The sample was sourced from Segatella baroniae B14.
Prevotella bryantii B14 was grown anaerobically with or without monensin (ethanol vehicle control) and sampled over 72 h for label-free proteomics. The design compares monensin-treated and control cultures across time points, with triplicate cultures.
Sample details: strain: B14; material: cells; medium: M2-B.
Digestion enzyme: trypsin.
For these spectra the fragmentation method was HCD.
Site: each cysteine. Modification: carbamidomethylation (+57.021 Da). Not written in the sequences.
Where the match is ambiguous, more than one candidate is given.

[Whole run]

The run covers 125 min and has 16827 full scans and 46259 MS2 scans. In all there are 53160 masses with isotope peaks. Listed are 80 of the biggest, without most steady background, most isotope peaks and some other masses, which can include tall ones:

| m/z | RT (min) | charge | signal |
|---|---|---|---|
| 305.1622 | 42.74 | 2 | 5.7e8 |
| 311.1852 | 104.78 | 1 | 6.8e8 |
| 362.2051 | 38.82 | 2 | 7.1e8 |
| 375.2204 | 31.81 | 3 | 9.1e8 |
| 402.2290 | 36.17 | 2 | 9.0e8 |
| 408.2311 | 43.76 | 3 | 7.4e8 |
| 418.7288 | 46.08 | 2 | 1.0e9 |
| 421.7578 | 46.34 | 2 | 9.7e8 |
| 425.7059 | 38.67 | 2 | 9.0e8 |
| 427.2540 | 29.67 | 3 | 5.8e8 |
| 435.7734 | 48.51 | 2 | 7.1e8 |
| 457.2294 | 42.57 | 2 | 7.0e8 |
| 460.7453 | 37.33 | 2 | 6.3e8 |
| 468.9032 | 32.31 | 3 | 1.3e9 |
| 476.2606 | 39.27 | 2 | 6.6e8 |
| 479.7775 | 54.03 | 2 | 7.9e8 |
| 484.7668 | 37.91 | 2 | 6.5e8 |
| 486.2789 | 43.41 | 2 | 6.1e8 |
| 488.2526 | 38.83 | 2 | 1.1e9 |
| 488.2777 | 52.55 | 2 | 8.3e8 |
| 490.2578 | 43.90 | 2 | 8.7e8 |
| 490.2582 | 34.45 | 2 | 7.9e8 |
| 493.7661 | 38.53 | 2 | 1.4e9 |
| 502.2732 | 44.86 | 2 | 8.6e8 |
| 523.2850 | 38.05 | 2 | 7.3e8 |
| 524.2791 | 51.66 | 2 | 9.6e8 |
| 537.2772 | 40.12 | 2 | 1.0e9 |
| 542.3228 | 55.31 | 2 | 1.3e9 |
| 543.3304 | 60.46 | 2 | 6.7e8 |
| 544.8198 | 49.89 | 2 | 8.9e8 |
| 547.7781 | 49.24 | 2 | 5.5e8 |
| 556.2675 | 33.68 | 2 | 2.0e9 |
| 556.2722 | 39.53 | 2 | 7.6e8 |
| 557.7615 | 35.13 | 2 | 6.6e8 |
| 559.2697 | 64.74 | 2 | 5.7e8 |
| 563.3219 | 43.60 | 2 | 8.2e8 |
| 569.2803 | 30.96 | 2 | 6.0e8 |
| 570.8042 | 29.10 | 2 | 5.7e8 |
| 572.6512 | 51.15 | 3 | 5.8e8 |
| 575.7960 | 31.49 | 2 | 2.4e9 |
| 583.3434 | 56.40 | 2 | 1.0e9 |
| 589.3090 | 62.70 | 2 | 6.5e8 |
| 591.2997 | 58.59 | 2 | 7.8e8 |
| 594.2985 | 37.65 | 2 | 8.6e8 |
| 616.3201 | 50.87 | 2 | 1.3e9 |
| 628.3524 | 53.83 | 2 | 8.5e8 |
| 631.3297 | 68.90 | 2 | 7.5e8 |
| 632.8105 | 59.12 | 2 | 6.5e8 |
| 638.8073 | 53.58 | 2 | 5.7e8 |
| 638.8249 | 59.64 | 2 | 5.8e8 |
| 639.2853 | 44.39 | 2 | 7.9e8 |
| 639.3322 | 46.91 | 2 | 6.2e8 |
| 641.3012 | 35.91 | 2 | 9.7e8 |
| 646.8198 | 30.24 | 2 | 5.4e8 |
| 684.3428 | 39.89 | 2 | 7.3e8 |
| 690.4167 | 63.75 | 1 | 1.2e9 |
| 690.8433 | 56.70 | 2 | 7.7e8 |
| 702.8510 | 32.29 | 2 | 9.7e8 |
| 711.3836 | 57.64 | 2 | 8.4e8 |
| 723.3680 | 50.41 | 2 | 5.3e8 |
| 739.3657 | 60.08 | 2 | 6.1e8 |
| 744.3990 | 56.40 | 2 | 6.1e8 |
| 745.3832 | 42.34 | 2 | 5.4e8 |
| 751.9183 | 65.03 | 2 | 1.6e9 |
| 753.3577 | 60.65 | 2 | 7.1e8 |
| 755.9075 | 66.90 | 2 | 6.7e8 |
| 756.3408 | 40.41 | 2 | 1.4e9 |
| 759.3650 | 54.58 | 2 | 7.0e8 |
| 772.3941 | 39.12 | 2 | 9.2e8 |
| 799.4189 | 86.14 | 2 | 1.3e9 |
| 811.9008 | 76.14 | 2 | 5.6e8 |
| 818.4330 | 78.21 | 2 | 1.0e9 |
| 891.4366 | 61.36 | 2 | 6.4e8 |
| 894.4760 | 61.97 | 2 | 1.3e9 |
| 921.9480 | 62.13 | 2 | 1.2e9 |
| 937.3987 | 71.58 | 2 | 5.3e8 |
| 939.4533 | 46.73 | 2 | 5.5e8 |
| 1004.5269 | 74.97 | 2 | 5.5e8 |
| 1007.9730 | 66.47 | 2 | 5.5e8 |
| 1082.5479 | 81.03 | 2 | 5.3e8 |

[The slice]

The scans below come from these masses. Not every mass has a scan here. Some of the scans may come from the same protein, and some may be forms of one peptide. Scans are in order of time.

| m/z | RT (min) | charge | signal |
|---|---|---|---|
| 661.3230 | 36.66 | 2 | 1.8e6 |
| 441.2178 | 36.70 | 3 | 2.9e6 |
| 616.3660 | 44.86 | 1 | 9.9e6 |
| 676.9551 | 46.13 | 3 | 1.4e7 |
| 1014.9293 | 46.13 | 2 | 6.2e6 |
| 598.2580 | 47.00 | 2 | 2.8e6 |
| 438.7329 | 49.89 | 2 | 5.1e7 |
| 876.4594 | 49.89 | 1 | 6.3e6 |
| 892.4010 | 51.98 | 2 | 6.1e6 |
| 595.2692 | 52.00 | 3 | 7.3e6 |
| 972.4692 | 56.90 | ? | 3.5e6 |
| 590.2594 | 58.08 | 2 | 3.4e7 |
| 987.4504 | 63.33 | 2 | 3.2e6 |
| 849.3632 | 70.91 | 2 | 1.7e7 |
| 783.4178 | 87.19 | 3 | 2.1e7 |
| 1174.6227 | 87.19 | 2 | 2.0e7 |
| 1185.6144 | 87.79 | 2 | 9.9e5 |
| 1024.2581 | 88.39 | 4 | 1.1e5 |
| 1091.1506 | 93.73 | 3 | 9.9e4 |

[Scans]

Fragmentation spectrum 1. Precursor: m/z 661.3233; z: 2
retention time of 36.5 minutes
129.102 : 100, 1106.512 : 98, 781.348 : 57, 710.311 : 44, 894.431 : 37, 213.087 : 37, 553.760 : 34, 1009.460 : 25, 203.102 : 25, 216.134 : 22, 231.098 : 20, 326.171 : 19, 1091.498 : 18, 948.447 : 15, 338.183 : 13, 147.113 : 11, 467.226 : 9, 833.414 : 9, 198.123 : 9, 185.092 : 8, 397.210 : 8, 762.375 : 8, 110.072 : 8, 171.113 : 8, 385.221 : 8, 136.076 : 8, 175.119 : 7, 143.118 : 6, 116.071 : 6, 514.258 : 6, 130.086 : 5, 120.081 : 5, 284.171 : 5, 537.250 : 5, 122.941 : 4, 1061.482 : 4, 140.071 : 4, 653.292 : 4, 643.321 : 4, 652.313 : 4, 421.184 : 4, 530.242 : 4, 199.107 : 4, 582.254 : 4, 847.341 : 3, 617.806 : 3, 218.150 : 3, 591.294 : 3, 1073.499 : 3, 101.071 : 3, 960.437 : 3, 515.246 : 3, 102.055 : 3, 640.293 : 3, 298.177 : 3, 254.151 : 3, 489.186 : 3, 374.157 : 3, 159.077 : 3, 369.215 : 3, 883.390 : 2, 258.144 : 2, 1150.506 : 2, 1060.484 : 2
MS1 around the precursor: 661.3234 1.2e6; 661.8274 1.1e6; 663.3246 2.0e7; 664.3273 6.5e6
Assignments:
102.055: immonium E
136.076: immonium Y
175.119: y1
185.092: internal PD-CO
198.123: b2-H2O
199.107: b2-NH3
213.087: internal PD
216.134: b2
326.171: internal PDI
338.183: y2
397.210: internal PDIA
467.226: y3
553.760: y10²⁺
582.254: y4
617.806: y11²⁺
652.313: p-H2O²⁺
653.292: y5
710.311: y6
781.348: y7
894.431: y8
1009.460: y9
1106.512: y10
Best hit: SKPDIAGADEYR (99%)

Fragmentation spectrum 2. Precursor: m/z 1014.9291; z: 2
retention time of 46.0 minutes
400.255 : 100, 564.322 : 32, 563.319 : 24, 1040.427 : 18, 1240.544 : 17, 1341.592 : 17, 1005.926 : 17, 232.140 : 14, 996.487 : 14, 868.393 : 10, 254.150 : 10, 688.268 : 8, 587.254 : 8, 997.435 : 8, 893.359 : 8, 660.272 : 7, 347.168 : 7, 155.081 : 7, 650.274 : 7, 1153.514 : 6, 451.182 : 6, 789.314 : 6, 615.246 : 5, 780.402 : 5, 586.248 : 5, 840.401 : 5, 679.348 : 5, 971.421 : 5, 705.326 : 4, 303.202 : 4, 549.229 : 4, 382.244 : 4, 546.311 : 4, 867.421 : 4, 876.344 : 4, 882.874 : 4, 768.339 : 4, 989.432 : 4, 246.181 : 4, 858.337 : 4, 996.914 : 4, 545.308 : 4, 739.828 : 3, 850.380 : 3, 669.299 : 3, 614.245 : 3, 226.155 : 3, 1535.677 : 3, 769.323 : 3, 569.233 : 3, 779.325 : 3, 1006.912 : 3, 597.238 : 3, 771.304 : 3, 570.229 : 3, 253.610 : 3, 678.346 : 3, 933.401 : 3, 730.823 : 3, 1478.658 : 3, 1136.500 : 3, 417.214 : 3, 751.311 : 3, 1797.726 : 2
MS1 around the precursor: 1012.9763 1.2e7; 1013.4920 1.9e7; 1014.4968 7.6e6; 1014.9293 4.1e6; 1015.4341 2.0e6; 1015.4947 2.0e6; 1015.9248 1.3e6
Assignments:
232.140: y2
347.168: y3
549.229: y5
650.274: y6
660.272: a6
688.268: b6
730.823: y13-H2O²⁺
739.828: y13²⁺
768.339: y14²⁺
771.304: b7-H2O
789.314: b7
858.337: b8-H2O
876.344: b8
882.874: y16²⁺
893.359: y8
933.401: y17²⁺
971.421: b9-H2O
989.432: b9
1005.926: p-H2O²⁺
1040.427: y9
1136.500: b10
1153.514: y10
1240.544: y11
1341.592: y12
1478.658: y13
1535.677: y14
1797.726: b16
Best hit: YTNDGHTSIFNETSDDGR (99%)

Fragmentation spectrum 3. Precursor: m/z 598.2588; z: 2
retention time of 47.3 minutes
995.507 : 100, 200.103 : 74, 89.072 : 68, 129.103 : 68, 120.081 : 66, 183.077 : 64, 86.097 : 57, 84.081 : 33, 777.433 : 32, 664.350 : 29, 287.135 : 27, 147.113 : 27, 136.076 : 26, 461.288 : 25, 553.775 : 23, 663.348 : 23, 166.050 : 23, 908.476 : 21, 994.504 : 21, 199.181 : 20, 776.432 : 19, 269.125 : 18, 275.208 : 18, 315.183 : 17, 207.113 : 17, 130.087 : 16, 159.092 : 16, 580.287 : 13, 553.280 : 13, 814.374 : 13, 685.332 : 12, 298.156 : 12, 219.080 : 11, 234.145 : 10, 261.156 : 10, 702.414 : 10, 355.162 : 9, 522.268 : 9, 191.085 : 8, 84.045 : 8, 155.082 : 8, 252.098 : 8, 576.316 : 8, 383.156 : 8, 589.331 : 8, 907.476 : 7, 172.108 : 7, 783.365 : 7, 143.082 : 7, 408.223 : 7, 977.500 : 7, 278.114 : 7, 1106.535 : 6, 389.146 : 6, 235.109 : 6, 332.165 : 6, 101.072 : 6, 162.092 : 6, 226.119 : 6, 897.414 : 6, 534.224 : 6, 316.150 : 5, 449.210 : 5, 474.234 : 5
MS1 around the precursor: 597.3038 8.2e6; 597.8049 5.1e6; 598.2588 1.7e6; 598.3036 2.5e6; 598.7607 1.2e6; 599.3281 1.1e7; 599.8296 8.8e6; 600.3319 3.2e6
Assignments:
84.045: immonium E-H2O
84.081: immonium K-NH3
120.081: immonium F
129.103: y1-H2O
130.087: y1-NH3
136.076: immonium Y
147.113: y1
207.113: a2
235.109: b2
261.156: y2
408.223: y3
522.268: y4
685.332: y5
814.374: y6
897.414: y7-CH4SO
Best hit: FSM(ox)EYNFNK (99%)
Probably co-isolated: AQSMLSDWKK (2+, m/z 597.30): b2 200.103, y2 275.208, b3 287.135, y3 461.288, y4 576.316, y5 663.348, y6 776.432, y7 907.476, y8 994.504

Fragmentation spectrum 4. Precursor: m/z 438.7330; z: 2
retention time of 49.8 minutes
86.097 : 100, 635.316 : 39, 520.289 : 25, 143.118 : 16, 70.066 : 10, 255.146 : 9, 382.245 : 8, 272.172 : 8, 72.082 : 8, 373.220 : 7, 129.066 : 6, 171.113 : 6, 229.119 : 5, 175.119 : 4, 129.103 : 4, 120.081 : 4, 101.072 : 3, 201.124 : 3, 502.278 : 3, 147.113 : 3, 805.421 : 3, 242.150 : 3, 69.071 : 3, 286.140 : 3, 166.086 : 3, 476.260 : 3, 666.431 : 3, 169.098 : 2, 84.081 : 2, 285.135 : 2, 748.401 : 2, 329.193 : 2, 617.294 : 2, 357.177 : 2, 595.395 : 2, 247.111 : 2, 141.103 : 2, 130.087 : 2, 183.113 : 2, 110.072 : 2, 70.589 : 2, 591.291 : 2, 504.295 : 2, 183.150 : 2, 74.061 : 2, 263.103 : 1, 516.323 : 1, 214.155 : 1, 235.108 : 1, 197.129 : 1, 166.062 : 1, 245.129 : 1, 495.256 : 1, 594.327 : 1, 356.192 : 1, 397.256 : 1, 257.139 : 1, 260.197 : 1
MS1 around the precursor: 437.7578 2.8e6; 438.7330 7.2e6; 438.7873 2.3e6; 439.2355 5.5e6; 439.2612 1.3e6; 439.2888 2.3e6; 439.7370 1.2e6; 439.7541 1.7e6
Assignments:
70.066: immonium P
74.061: immonium T
86.097: immonium L/I
101.072: a2
120.081: immonium F
129.066: b2
143.118: internal GI-CO
171.113: internal GI
175.119: y1
201.124: internal ID-CO
214.155: a3
229.119: internal ID
235.108: internal DF-CO
242.150: b3
255.146: y2-NH3
263.103: internal DF
272.172: y2
286.140: internal GID
356.192: y3-NH3
357.177: b4
373.220: y3
502.278: y4-H2O
520.289: y4
635.316: y5
748.401: y6
805.421: y7
Best hit: AGIDFTPR (99%)

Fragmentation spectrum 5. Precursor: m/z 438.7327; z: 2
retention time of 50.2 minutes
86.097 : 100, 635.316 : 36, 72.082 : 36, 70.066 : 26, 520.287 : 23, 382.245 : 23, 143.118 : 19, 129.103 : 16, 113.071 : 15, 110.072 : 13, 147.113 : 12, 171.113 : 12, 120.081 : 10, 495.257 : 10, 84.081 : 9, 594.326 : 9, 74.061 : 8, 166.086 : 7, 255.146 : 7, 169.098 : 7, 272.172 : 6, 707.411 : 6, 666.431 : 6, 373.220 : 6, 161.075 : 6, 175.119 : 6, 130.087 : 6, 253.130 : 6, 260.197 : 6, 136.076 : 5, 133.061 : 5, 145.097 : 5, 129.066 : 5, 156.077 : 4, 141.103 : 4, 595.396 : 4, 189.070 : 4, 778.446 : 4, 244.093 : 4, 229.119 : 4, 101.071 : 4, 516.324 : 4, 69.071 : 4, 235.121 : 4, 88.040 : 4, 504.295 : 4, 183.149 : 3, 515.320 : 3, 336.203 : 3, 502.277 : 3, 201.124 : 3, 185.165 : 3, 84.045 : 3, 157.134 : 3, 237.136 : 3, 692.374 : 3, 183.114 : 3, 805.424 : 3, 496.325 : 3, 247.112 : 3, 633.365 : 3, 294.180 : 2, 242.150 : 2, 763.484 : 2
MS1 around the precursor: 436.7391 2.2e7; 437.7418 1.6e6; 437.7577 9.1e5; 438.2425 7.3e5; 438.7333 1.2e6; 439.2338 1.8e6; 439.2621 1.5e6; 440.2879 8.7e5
The same precursor as scan 4 and at about the same time. Shared peaks include that scan's b2, b3, y1, y2, y3, y4, y5 and y7.
Assignments:
70.066: immonium P
74.061: immonium T
86.097: immonium L/I
88.040: immonium D
101.071: a2
120.081: immonium F
129.066: b2
143.118: internal GI-CO
171.113: internal GI
175.119: y1
201.124: internal ID-CO
229.119: internal ID
242.150: b3
255.146: y2-NH3
272.172: y2
373.220: y3
502.277: y4-H2O
520.287: y4
635.316: y5
805.424: y7
Best hit: AGIDFTPR (99%)

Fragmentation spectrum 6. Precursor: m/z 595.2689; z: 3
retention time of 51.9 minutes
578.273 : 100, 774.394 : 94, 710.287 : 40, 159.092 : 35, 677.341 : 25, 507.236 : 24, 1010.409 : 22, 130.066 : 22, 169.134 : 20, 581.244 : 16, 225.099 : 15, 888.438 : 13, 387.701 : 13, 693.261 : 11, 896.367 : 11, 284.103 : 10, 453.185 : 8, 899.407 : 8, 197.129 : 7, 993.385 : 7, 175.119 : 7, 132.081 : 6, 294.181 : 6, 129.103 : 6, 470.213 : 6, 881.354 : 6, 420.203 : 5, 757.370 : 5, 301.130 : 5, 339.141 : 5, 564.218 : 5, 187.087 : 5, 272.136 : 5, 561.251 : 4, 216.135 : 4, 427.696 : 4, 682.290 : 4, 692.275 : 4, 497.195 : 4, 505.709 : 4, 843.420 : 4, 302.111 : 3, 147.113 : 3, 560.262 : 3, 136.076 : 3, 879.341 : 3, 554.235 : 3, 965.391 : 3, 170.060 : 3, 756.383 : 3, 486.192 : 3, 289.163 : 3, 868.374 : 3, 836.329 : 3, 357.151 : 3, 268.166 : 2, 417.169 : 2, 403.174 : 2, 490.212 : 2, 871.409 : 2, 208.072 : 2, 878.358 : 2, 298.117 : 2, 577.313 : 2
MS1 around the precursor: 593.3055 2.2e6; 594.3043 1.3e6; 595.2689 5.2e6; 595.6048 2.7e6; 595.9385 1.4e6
Assignments:
159.092: immonium W
169.134: internal PV-CO
175.119: y1
197.129: internal PV
225.099: b2
268.166: internal PVA
272.136: y2-NH3
289.163: y2
301.130: internal WN
339.141: b3
357.151: internal NNQ
387.701: y7²⁺
403.174: y3-NH3
420.203: y3
453.185: b4
486.192: internal NNQE
490.212: y4-NH3
497.195: b8-NH3²⁺
505.709: b8²⁺
507.236: y4
554.235: b9²⁺
560.262: y5-H2O
561.251: y5-NH3
564.218: b5-NH3
578.273: y5
581.244: b5
677.341: y6
682.290: a6
692.275: b6-H2O
693.261: b6-NH3
710.287: b6
756.383: y7-H2O
757.370: y7-NH3
774.394: y7
868.374: a7
871.409: y8-NH3
878.358: b7-H2O
879.341: b7-NH3
888.438: y8
896.367: b7
993.385: b8-NH3
1010.409: b8
Best hit: SHNNQEWNPVASMNR (99%)

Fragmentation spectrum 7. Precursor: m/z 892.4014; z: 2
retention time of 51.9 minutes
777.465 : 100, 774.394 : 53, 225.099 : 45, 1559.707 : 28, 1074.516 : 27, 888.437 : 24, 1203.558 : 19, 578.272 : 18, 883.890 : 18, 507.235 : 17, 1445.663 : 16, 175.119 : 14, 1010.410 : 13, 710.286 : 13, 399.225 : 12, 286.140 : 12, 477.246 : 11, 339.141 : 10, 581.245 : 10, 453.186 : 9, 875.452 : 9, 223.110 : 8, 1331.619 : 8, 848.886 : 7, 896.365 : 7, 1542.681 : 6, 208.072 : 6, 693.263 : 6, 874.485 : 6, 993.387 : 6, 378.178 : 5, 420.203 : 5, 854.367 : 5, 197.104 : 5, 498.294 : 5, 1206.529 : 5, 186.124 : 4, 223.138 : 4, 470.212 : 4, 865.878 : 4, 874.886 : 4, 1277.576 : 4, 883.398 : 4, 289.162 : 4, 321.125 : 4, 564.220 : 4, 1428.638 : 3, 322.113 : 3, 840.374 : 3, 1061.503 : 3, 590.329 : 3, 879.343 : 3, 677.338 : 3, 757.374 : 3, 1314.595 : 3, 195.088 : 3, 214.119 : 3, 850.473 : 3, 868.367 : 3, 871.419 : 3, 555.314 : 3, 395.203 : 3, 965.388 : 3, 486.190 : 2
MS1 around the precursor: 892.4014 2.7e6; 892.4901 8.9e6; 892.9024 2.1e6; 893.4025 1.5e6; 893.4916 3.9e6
The same neutral mass as scan 6, at another charge and at about the same time. Recurring here: scan 6's y1, y2, y3, y4, y5, y6, y7 and y8.
Assignments:
175.119: y1
197.104: a2
225.099: b2
289.162: y2
322.113: b3-NH3
339.141: b3
420.203: y3
453.186: b4
507.235: y4
564.220: b5-NH3
578.272: y5
581.245: b5
677.338: y6
693.263: b6-NH3
710.286: b6
757.374: y7-NH3
774.394: y7
840.374: y14-NH3²⁺
848.886: y14²⁺
868.367: a7
871.419: y8-NH3
879.343: b7-NH3
883.398: p-H2O²⁺
883.890: p-NH3²⁺
888.437: y8
896.365: b7
993.387: b8-NH3
1010.410: b8
1074.516: y9
1203.558: y10
1206.529: b10
1277.576: b11
1314.595: y11-NH3
1331.619: y11
1428.638: y12-NH3
1445.663: y12
1542.681: y13-NH3
1559.707: y13
Best hit: SHNNQEWNPVASMNR (99%)

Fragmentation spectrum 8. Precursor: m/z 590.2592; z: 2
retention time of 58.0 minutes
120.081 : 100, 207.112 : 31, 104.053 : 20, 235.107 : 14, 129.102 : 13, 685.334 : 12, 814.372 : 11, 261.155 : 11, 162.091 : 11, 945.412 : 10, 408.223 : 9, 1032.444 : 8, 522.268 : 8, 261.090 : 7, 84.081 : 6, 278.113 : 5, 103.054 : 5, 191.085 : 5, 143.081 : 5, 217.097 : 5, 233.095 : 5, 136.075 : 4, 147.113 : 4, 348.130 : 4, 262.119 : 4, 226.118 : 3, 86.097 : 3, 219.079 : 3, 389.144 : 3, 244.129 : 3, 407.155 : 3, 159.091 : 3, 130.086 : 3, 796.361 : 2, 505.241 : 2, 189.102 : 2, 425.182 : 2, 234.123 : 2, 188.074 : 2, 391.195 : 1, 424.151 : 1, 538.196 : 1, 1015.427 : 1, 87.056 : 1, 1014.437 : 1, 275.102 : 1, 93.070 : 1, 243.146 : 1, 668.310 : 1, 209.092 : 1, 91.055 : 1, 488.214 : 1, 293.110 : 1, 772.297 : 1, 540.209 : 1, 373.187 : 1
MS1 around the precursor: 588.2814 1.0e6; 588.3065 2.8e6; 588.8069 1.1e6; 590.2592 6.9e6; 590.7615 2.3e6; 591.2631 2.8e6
Relative to scan 3, the neutral mass is about 16.00 Da lighter. Recurring here: that scan's b2, y1, y2, y3, y4, y5 and y6.
Assignments:
84.081: immonium K-NH3
87.056: immonium N
104.053: immonium M
120.081: immonium F
129.102: y1-H2O
130.086: y1-NH3
136.075: immonium Y
147.113: y1
191.085: internal SM-CO
207.112: a2
217.097: b2-H2O
219.079: internal SM
233.095: internal ME-CO
234.123: internal NF-CO
235.107: b2
243.146: y2-H2O
244.129: y2-NH3
261.090: internal ME
261.155: y2
262.119: internal NF
275.102: internal EY-H2O
278.113: internal YN
293.110: internal EY
389.144: internal EYN-H2O
391.195: y3-NH3
407.155: internal EYN
408.223: y3
424.151: internal MEY
425.182: internal YNF
505.241: y4-NH3
522.268: y4
538.196: internal MEYN
685.334: y5
772.297: b6
796.361: y6-H2O
814.372: y6
945.412: y7
1014.437: y8-H2O
1015.427: y8-NH3
1032.444: y8
Best hit: FSMEYNFNK (99%)

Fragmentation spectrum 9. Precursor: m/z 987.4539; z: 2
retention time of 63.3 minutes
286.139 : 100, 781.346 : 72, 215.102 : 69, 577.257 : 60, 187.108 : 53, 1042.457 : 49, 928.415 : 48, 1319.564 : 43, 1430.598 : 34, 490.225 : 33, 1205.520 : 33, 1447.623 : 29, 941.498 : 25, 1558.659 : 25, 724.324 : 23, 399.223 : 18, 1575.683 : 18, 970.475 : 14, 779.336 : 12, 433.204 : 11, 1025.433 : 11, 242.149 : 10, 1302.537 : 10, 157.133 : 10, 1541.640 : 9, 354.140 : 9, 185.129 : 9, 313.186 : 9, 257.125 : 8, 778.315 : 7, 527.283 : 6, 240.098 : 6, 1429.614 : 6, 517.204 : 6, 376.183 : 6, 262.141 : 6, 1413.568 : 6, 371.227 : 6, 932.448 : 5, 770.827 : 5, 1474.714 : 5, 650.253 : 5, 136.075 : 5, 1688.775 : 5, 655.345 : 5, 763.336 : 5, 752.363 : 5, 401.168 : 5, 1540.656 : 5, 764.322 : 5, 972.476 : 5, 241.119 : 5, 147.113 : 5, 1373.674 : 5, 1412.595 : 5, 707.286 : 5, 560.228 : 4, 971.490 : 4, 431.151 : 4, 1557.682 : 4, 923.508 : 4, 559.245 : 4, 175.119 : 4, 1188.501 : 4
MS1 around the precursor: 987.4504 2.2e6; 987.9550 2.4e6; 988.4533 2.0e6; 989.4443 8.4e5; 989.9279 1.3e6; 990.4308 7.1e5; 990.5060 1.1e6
Assignments:
136.075: immonium Y
147.113: y1
157.133: internal AL-CO
185.129: internal AL
187.108: a2
215.102: b2
242.149: internal LQ
257.125: internal QQ
262.141: y2
286.139: b3
313.186: internal ALQ
371.227: a4
376.183: y3
399.223: b4
433.204: y4
490.225: y5
527.283: b5
559.245: y6-H2O
560.228: y6-NH3
577.257: y6
655.345: b6
724.324: y7
752.363: b7-NH3
763.336: y8-H2O
764.322: y8-NH3
779.336: y14-H2O²⁺
781.346: y8
928.415: y9
932.448: b8
1025.433: y10-NH3
1042.457: y10
1188.501: y11-NH3
1205.520: y11
1302.537: y12-NH3
1319.564: y12
1429.614: y13-H2O
1430.598: y13-NH3
1447.623: y13
1557.682: y14-H2O
1558.659: y14-NH3
1575.683: y14
1688.775: y15
Best hit: DVALQQNYNFGFSGGNDK (99%)

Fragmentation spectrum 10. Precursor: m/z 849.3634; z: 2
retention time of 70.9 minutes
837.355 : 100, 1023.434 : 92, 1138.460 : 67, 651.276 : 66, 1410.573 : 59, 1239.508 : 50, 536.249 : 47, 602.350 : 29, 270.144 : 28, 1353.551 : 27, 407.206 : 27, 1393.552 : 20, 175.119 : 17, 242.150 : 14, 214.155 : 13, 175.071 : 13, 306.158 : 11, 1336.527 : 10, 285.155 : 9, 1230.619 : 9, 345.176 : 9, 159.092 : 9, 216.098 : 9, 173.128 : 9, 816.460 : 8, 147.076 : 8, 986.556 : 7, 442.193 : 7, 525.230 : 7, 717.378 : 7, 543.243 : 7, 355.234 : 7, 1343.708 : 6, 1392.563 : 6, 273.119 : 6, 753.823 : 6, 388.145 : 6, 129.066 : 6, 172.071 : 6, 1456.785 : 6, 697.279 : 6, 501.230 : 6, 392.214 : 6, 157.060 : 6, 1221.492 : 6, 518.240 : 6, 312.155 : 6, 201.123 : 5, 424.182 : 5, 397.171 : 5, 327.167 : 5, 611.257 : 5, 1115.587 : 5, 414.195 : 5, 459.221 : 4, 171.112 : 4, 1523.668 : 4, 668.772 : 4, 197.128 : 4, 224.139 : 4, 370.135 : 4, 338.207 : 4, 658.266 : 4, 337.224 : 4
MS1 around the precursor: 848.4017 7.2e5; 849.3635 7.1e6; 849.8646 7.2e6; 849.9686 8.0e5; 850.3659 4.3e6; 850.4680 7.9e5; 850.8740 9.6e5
Assignments:
147.076: a2
157.060: b2-H2O
159.092: immonium W
171.112: internal LG
172.071: internal GN
173.128: internal SL-CO
175.071: b2
175.119: y1
201.123: internal SL
216.098: internal NT
270.144: b3-H2O
273.119: internal GNT
285.155: internal LGN
306.158: y2
327.167: b4-H2O
345.176: b4
388.145: internal GNTD
407.206: y3
442.193: b5-NH3
459.221: b5
518.240: y4-H2O
536.249: y4
543.243: b6-NH3
611.257: y9-H2O²⁺
651.276: y5
658.266: b7-NH3
668.772: y10-NH3²⁺
697.279: y11-NH3²⁺
753.823: y12-NH3²⁺
837.355: y6
1023.434: y7
1138.460: y8
1221.492: y9-H2O
1239.508: y9
1336.527: y10-NH3
1353.551: y10
1392.563: b12
1393.552: y11-NH3
1410.573: y11
1523.668: y12
Best hit: SSLGNTDWWDETMR (99%)
Probably co-isolated: QIILDEGIVDPISGTK (2+, m/z 849.47): b2 242.150, b3 355.234, y4 392.214, y6 602.350, y7 717.378, y10 986.556, y11 1115.587, y12 1230.619, y13 1343.708, y14 1456.785

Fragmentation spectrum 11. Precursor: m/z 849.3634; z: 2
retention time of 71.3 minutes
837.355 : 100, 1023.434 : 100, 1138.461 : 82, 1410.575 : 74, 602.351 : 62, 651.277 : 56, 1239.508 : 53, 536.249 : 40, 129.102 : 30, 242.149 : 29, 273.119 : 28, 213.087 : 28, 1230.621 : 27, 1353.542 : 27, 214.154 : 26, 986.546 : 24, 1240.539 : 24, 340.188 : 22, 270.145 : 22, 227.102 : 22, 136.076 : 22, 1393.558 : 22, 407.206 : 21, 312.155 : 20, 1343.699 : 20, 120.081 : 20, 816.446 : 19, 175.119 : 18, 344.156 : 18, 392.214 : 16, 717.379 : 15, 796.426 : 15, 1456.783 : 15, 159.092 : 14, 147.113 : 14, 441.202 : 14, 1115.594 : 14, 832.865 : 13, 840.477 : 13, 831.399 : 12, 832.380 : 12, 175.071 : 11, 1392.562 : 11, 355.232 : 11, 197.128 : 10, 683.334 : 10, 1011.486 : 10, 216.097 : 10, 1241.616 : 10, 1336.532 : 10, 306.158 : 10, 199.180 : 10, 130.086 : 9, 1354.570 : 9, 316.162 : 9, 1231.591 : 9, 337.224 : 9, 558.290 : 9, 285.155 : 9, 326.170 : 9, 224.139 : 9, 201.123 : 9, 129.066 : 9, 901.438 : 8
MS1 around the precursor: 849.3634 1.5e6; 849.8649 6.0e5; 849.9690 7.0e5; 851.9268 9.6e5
Same precursor as scan 10 and at about the same time. Shared peaks include that scan's y4, y5, y6, y7, y8, y9, y10 and y11.
Assignments:
159.092: immonium W
175.071: b2
175.119: y1
201.123: internal SL
216.097: internal NT
270.145: b3-H2O
273.119: internal GNT
285.155: internal LGN
306.158: y2
407.206: y3
536.249: y4
651.277: y5
837.355: y6
1023.434: y7
1138.461: y8
1239.508: y9
1336.532: y10-NH3
1353.542: y10
1392.562: b12
1393.558: y11-NH3
1410.575: y11
Best hit: SSLGNTDWWDETMR (99%)
Probably co-isolated: QIILDEGIVDPISGTK (2+, m/z 849.47): y1 147.113, b2 242.149, b3 355.232, y4 392.214, y6 602.351, y7 717.379, y8 816.446, y10 986.546, y11 1115.594, y12 1230.621, y13 1343.699, y14 1456.783

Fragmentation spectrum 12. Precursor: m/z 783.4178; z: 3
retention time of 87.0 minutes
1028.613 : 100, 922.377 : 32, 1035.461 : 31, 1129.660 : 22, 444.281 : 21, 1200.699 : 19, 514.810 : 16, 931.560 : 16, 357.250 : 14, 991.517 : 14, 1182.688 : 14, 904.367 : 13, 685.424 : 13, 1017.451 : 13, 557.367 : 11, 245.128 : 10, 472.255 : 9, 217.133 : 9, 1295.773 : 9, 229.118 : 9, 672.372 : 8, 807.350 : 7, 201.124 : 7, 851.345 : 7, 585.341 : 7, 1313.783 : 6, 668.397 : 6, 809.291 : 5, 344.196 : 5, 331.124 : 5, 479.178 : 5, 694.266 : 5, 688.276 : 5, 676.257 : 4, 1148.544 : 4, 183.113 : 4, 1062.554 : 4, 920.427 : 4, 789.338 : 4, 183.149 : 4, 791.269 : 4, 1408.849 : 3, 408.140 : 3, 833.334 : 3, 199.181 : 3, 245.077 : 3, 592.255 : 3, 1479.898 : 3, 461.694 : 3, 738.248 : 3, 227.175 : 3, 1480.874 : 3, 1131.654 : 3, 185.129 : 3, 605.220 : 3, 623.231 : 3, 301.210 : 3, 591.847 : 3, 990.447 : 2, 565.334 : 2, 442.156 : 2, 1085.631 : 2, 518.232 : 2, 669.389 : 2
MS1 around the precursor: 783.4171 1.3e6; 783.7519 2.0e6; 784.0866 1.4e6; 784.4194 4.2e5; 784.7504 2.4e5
Assignments:
185.129: internal AL
199.181: internal LL-CO
201.124: a2
217.133: internal PF-CO
227.175: internal LL
229.118: b2
245.077: internal DE
245.128: internal PF
331.124: internal DSGA
344.196: internal PFV
357.250: y3
408.140: internal DEY
444.281: y4
472.255: internal PFVQ
479.178: internal ADEY
514.810: y9²⁺
557.367: y5
565.334: y10²⁺
585.341: internal PFVQI
591.847: y11-H2O²⁺
668.397: y6-NH3
672.372: internal PFVQIS
685.424: y6
688.276: b7
833.334: b8-H2O
851.345: b8
904.367: b9-H2O
922.377: b9
931.560: y8
1017.451: b10-H2O
1028.613: y9
1035.461: b10
1129.660: y10
1148.544: b11
1182.688: y11-H2O
1200.699: y11
1295.773: y12-H2O
1313.783: y12
1408.849: y13-H2O
1479.898: y14-H2O
1480.874: y14-NH3
Best hit: LDSGADEYALLATPFVQISPIK (99%)

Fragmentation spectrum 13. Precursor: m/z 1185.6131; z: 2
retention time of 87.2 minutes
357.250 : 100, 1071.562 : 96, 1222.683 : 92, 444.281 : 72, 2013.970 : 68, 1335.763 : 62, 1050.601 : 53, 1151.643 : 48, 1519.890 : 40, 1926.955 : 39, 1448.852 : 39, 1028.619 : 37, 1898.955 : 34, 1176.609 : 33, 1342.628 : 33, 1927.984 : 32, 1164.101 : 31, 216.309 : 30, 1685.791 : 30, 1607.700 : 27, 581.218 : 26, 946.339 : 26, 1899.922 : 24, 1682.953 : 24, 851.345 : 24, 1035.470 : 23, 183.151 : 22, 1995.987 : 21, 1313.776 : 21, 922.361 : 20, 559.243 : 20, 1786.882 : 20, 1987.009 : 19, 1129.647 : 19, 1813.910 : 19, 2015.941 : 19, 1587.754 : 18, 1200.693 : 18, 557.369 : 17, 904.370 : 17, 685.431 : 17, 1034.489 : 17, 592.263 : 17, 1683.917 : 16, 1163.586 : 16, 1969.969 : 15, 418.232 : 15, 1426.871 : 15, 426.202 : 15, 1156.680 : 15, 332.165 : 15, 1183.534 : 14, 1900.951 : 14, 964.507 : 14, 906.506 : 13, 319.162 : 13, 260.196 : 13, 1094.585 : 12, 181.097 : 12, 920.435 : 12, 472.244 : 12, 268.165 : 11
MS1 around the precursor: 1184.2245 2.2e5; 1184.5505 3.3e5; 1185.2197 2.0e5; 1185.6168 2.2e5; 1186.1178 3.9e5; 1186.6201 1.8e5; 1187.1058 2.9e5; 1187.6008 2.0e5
Assignments: no assignments
Best hit: unknown

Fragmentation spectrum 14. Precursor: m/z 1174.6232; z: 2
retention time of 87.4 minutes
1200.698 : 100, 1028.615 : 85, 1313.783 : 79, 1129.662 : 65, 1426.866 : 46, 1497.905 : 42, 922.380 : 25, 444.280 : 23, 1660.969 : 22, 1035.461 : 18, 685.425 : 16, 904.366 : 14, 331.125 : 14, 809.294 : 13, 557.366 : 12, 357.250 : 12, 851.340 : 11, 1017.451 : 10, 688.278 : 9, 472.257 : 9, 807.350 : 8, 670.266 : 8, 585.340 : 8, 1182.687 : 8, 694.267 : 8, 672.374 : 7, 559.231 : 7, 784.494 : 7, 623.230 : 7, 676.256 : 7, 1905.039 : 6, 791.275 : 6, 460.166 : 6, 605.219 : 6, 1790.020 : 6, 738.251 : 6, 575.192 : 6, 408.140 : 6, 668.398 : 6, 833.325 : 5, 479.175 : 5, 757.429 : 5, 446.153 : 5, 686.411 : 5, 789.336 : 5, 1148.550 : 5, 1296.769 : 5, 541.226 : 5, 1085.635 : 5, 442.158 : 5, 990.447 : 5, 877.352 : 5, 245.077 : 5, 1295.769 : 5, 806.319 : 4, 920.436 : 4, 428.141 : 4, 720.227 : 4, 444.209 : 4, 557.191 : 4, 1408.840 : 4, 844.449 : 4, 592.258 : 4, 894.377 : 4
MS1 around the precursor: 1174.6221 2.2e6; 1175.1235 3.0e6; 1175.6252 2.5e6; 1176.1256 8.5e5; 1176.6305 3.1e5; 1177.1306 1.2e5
The same neutral mass as scan 12, in a different charge state and at about the same time. Shared peaks include that scan's y3, y4, y5, y6, y9, y10, y11 and y12.
Assignments:
245.077: internal DE
331.125: internal DSGA
357.250: y3
408.140: internal DEY
444.209: b5
444.280: y4
472.257: internal PFVQ
479.175: internal ADEY
541.226: b6-H2O
557.366: y5
559.231: b6
585.340: internal PFVQI
668.398: y6-NH3
670.266: b7-H2O
672.374: internal PFVQIS
685.425: y6
688.278: b7
784.494: y7
833.325: b8-H2O
851.340: b8
904.366: b9-H2O
922.380: b9
1017.451: b10-H2O
1028.615: y9
1035.461: b10
1129.662: y10
1148.550: b11
1182.687: y11-H2O
1200.698: y11
1295.769: y12-H2O
1296.769: y12-H2O iso1
1313.783: y12
1426.866: y13
1497.905: y14
1660.969: y15
1790.020: y16
1905.039: y17
Best hit: LDSGADEYALLATPFVQISPIK (99%)

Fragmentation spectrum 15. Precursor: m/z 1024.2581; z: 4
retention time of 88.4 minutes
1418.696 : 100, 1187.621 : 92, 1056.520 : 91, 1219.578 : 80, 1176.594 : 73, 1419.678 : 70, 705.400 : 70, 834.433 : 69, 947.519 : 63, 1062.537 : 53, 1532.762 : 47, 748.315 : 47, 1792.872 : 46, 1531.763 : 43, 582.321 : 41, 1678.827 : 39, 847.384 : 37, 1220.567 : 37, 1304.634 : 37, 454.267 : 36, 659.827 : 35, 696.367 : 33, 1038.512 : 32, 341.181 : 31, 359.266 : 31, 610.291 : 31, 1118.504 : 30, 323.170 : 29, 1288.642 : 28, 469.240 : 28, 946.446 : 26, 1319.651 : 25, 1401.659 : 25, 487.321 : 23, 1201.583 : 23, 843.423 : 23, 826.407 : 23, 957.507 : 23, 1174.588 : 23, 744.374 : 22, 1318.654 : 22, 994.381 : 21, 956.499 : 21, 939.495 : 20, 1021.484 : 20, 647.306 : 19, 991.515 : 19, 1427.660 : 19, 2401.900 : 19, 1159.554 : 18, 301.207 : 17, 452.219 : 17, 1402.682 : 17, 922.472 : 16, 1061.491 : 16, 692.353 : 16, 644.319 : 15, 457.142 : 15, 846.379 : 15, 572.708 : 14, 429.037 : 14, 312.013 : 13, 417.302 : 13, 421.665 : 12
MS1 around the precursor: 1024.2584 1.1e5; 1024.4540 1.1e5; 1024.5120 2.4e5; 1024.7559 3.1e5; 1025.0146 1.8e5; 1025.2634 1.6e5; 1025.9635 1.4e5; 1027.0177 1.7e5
Assignments:
341.181: b4-H2O
359.266: y3
454.267: b5-H2O
469.240: internal PVGTN
487.321: y4
582.321: internal PVGTNI
644.319: b7
705.400: y6
834.433: y7
846.379: b9
947.519: y8
1038.512: b11-H2O
1056.520: b11
1062.537: y9
1159.554: y10-NH3
1176.594: y10
1187.621: y21²⁺
1201.583: b12-H2O
1219.578: b12
1304.634: y11
1318.654: b13
1319.651: b13 iso1
1401.659: y12-NH3
1418.696: y12
1531.763: y13
1532.762: b15
1678.827: y14
1792.872: y15
Best hit: GISTIN(deam)GSDPLYVVDGMPVGTNINFLNQNDIESMQVLK (95%)

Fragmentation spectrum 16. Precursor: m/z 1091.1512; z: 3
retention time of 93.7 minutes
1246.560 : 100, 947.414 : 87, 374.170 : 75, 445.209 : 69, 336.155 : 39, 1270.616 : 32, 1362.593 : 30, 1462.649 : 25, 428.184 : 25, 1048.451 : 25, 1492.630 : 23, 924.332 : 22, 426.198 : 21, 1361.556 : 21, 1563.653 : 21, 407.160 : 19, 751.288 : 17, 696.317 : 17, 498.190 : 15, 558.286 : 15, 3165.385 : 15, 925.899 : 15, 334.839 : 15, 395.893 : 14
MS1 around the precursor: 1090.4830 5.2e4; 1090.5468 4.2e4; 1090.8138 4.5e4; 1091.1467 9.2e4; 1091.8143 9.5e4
Assignments:
407.160: b3
751.288: y6
924.332: b7
947.414: y8
1048.451: y9
1246.560: y11
1462.649: b13
1492.630: y13
1563.653: y14
Best hit: YENWDDTPSLLGAIMAMDPTTPVMNDEDK isolated at M+2 (90%)

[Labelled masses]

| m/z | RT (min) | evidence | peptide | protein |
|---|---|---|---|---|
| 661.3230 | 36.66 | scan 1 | SKPDIAGADEYR | TonB-dependent receptor (D8DV04) |
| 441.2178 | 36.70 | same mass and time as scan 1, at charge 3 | SKPDIAGADEYR | TonB-dependent receptor (D8DV04) |
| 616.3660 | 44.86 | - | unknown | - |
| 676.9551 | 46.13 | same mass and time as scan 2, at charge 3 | YTNDGHTSIFNETSDDGR | TonB-dependent receptor (D8DV04) |
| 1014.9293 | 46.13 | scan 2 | YTNDGHTSIFNETSDDGR | TonB-dependent receptor (D8DV04) |
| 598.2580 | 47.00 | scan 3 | FSM(ox)EYNFNK | TonB-dependent receptor (D8DV04) |
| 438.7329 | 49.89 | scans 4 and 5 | AGIDFTPR | TonB-dependent receptor (D8DV04) |
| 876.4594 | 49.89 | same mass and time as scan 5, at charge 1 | AGIDFTPR | TonB-dependent receptor (D8DV04) |
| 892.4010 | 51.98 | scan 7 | SHNNQEWNPVASMNR | TonB-dependent receptor (D8DV04) |
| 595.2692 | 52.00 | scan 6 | SHNNQEWNPVASMNR | TonB-dependent receptor (D8DV04) |
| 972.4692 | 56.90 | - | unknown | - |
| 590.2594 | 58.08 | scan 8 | FSMEYNFNK | TonB-dependent receptor (D8DV04) |
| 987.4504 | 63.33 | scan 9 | DVALQQNYNFGFSGGNDK | TonB-dependent receptor (D8DV04) |
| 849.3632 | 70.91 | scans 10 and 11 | SSLGNTDWWDETMR | TonB-dependent receptor (D8DV04) |
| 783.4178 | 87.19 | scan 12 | LDSGADEYALLATPFVQISPIK | TonB-dependent receptor (D8DV04) |
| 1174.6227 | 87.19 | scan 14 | LDSGADEYALLATPFVQISPIK | TonB-dependent receptor (D8DV04) |
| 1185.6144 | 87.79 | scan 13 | unknown | - |
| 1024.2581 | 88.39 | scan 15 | GISTIN(deam)GSDPLYVVDGMPVGTNINFLNQNDIESMQVLK | TonB-dependent receptor (D8DV04) |
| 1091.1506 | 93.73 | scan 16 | YENWDDTPSLLGAIMAMDPTTPVMNDEDK isolated at M+2 | TonB-dependent receptor (D8DV04) |

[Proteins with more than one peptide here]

- Scans 1, 2, 3, 4, 5, 6, 7, 8, 9, 10, 11, 12, 14, 15 and 16: 10 peptides of TonB-dependent receptor (PBR_0283, D8DV04, Segatella baroniae). These scans cover residues 166-203, 246-257, 264-313, 341-349, 353-389 and 401-437 of its 1168 residues.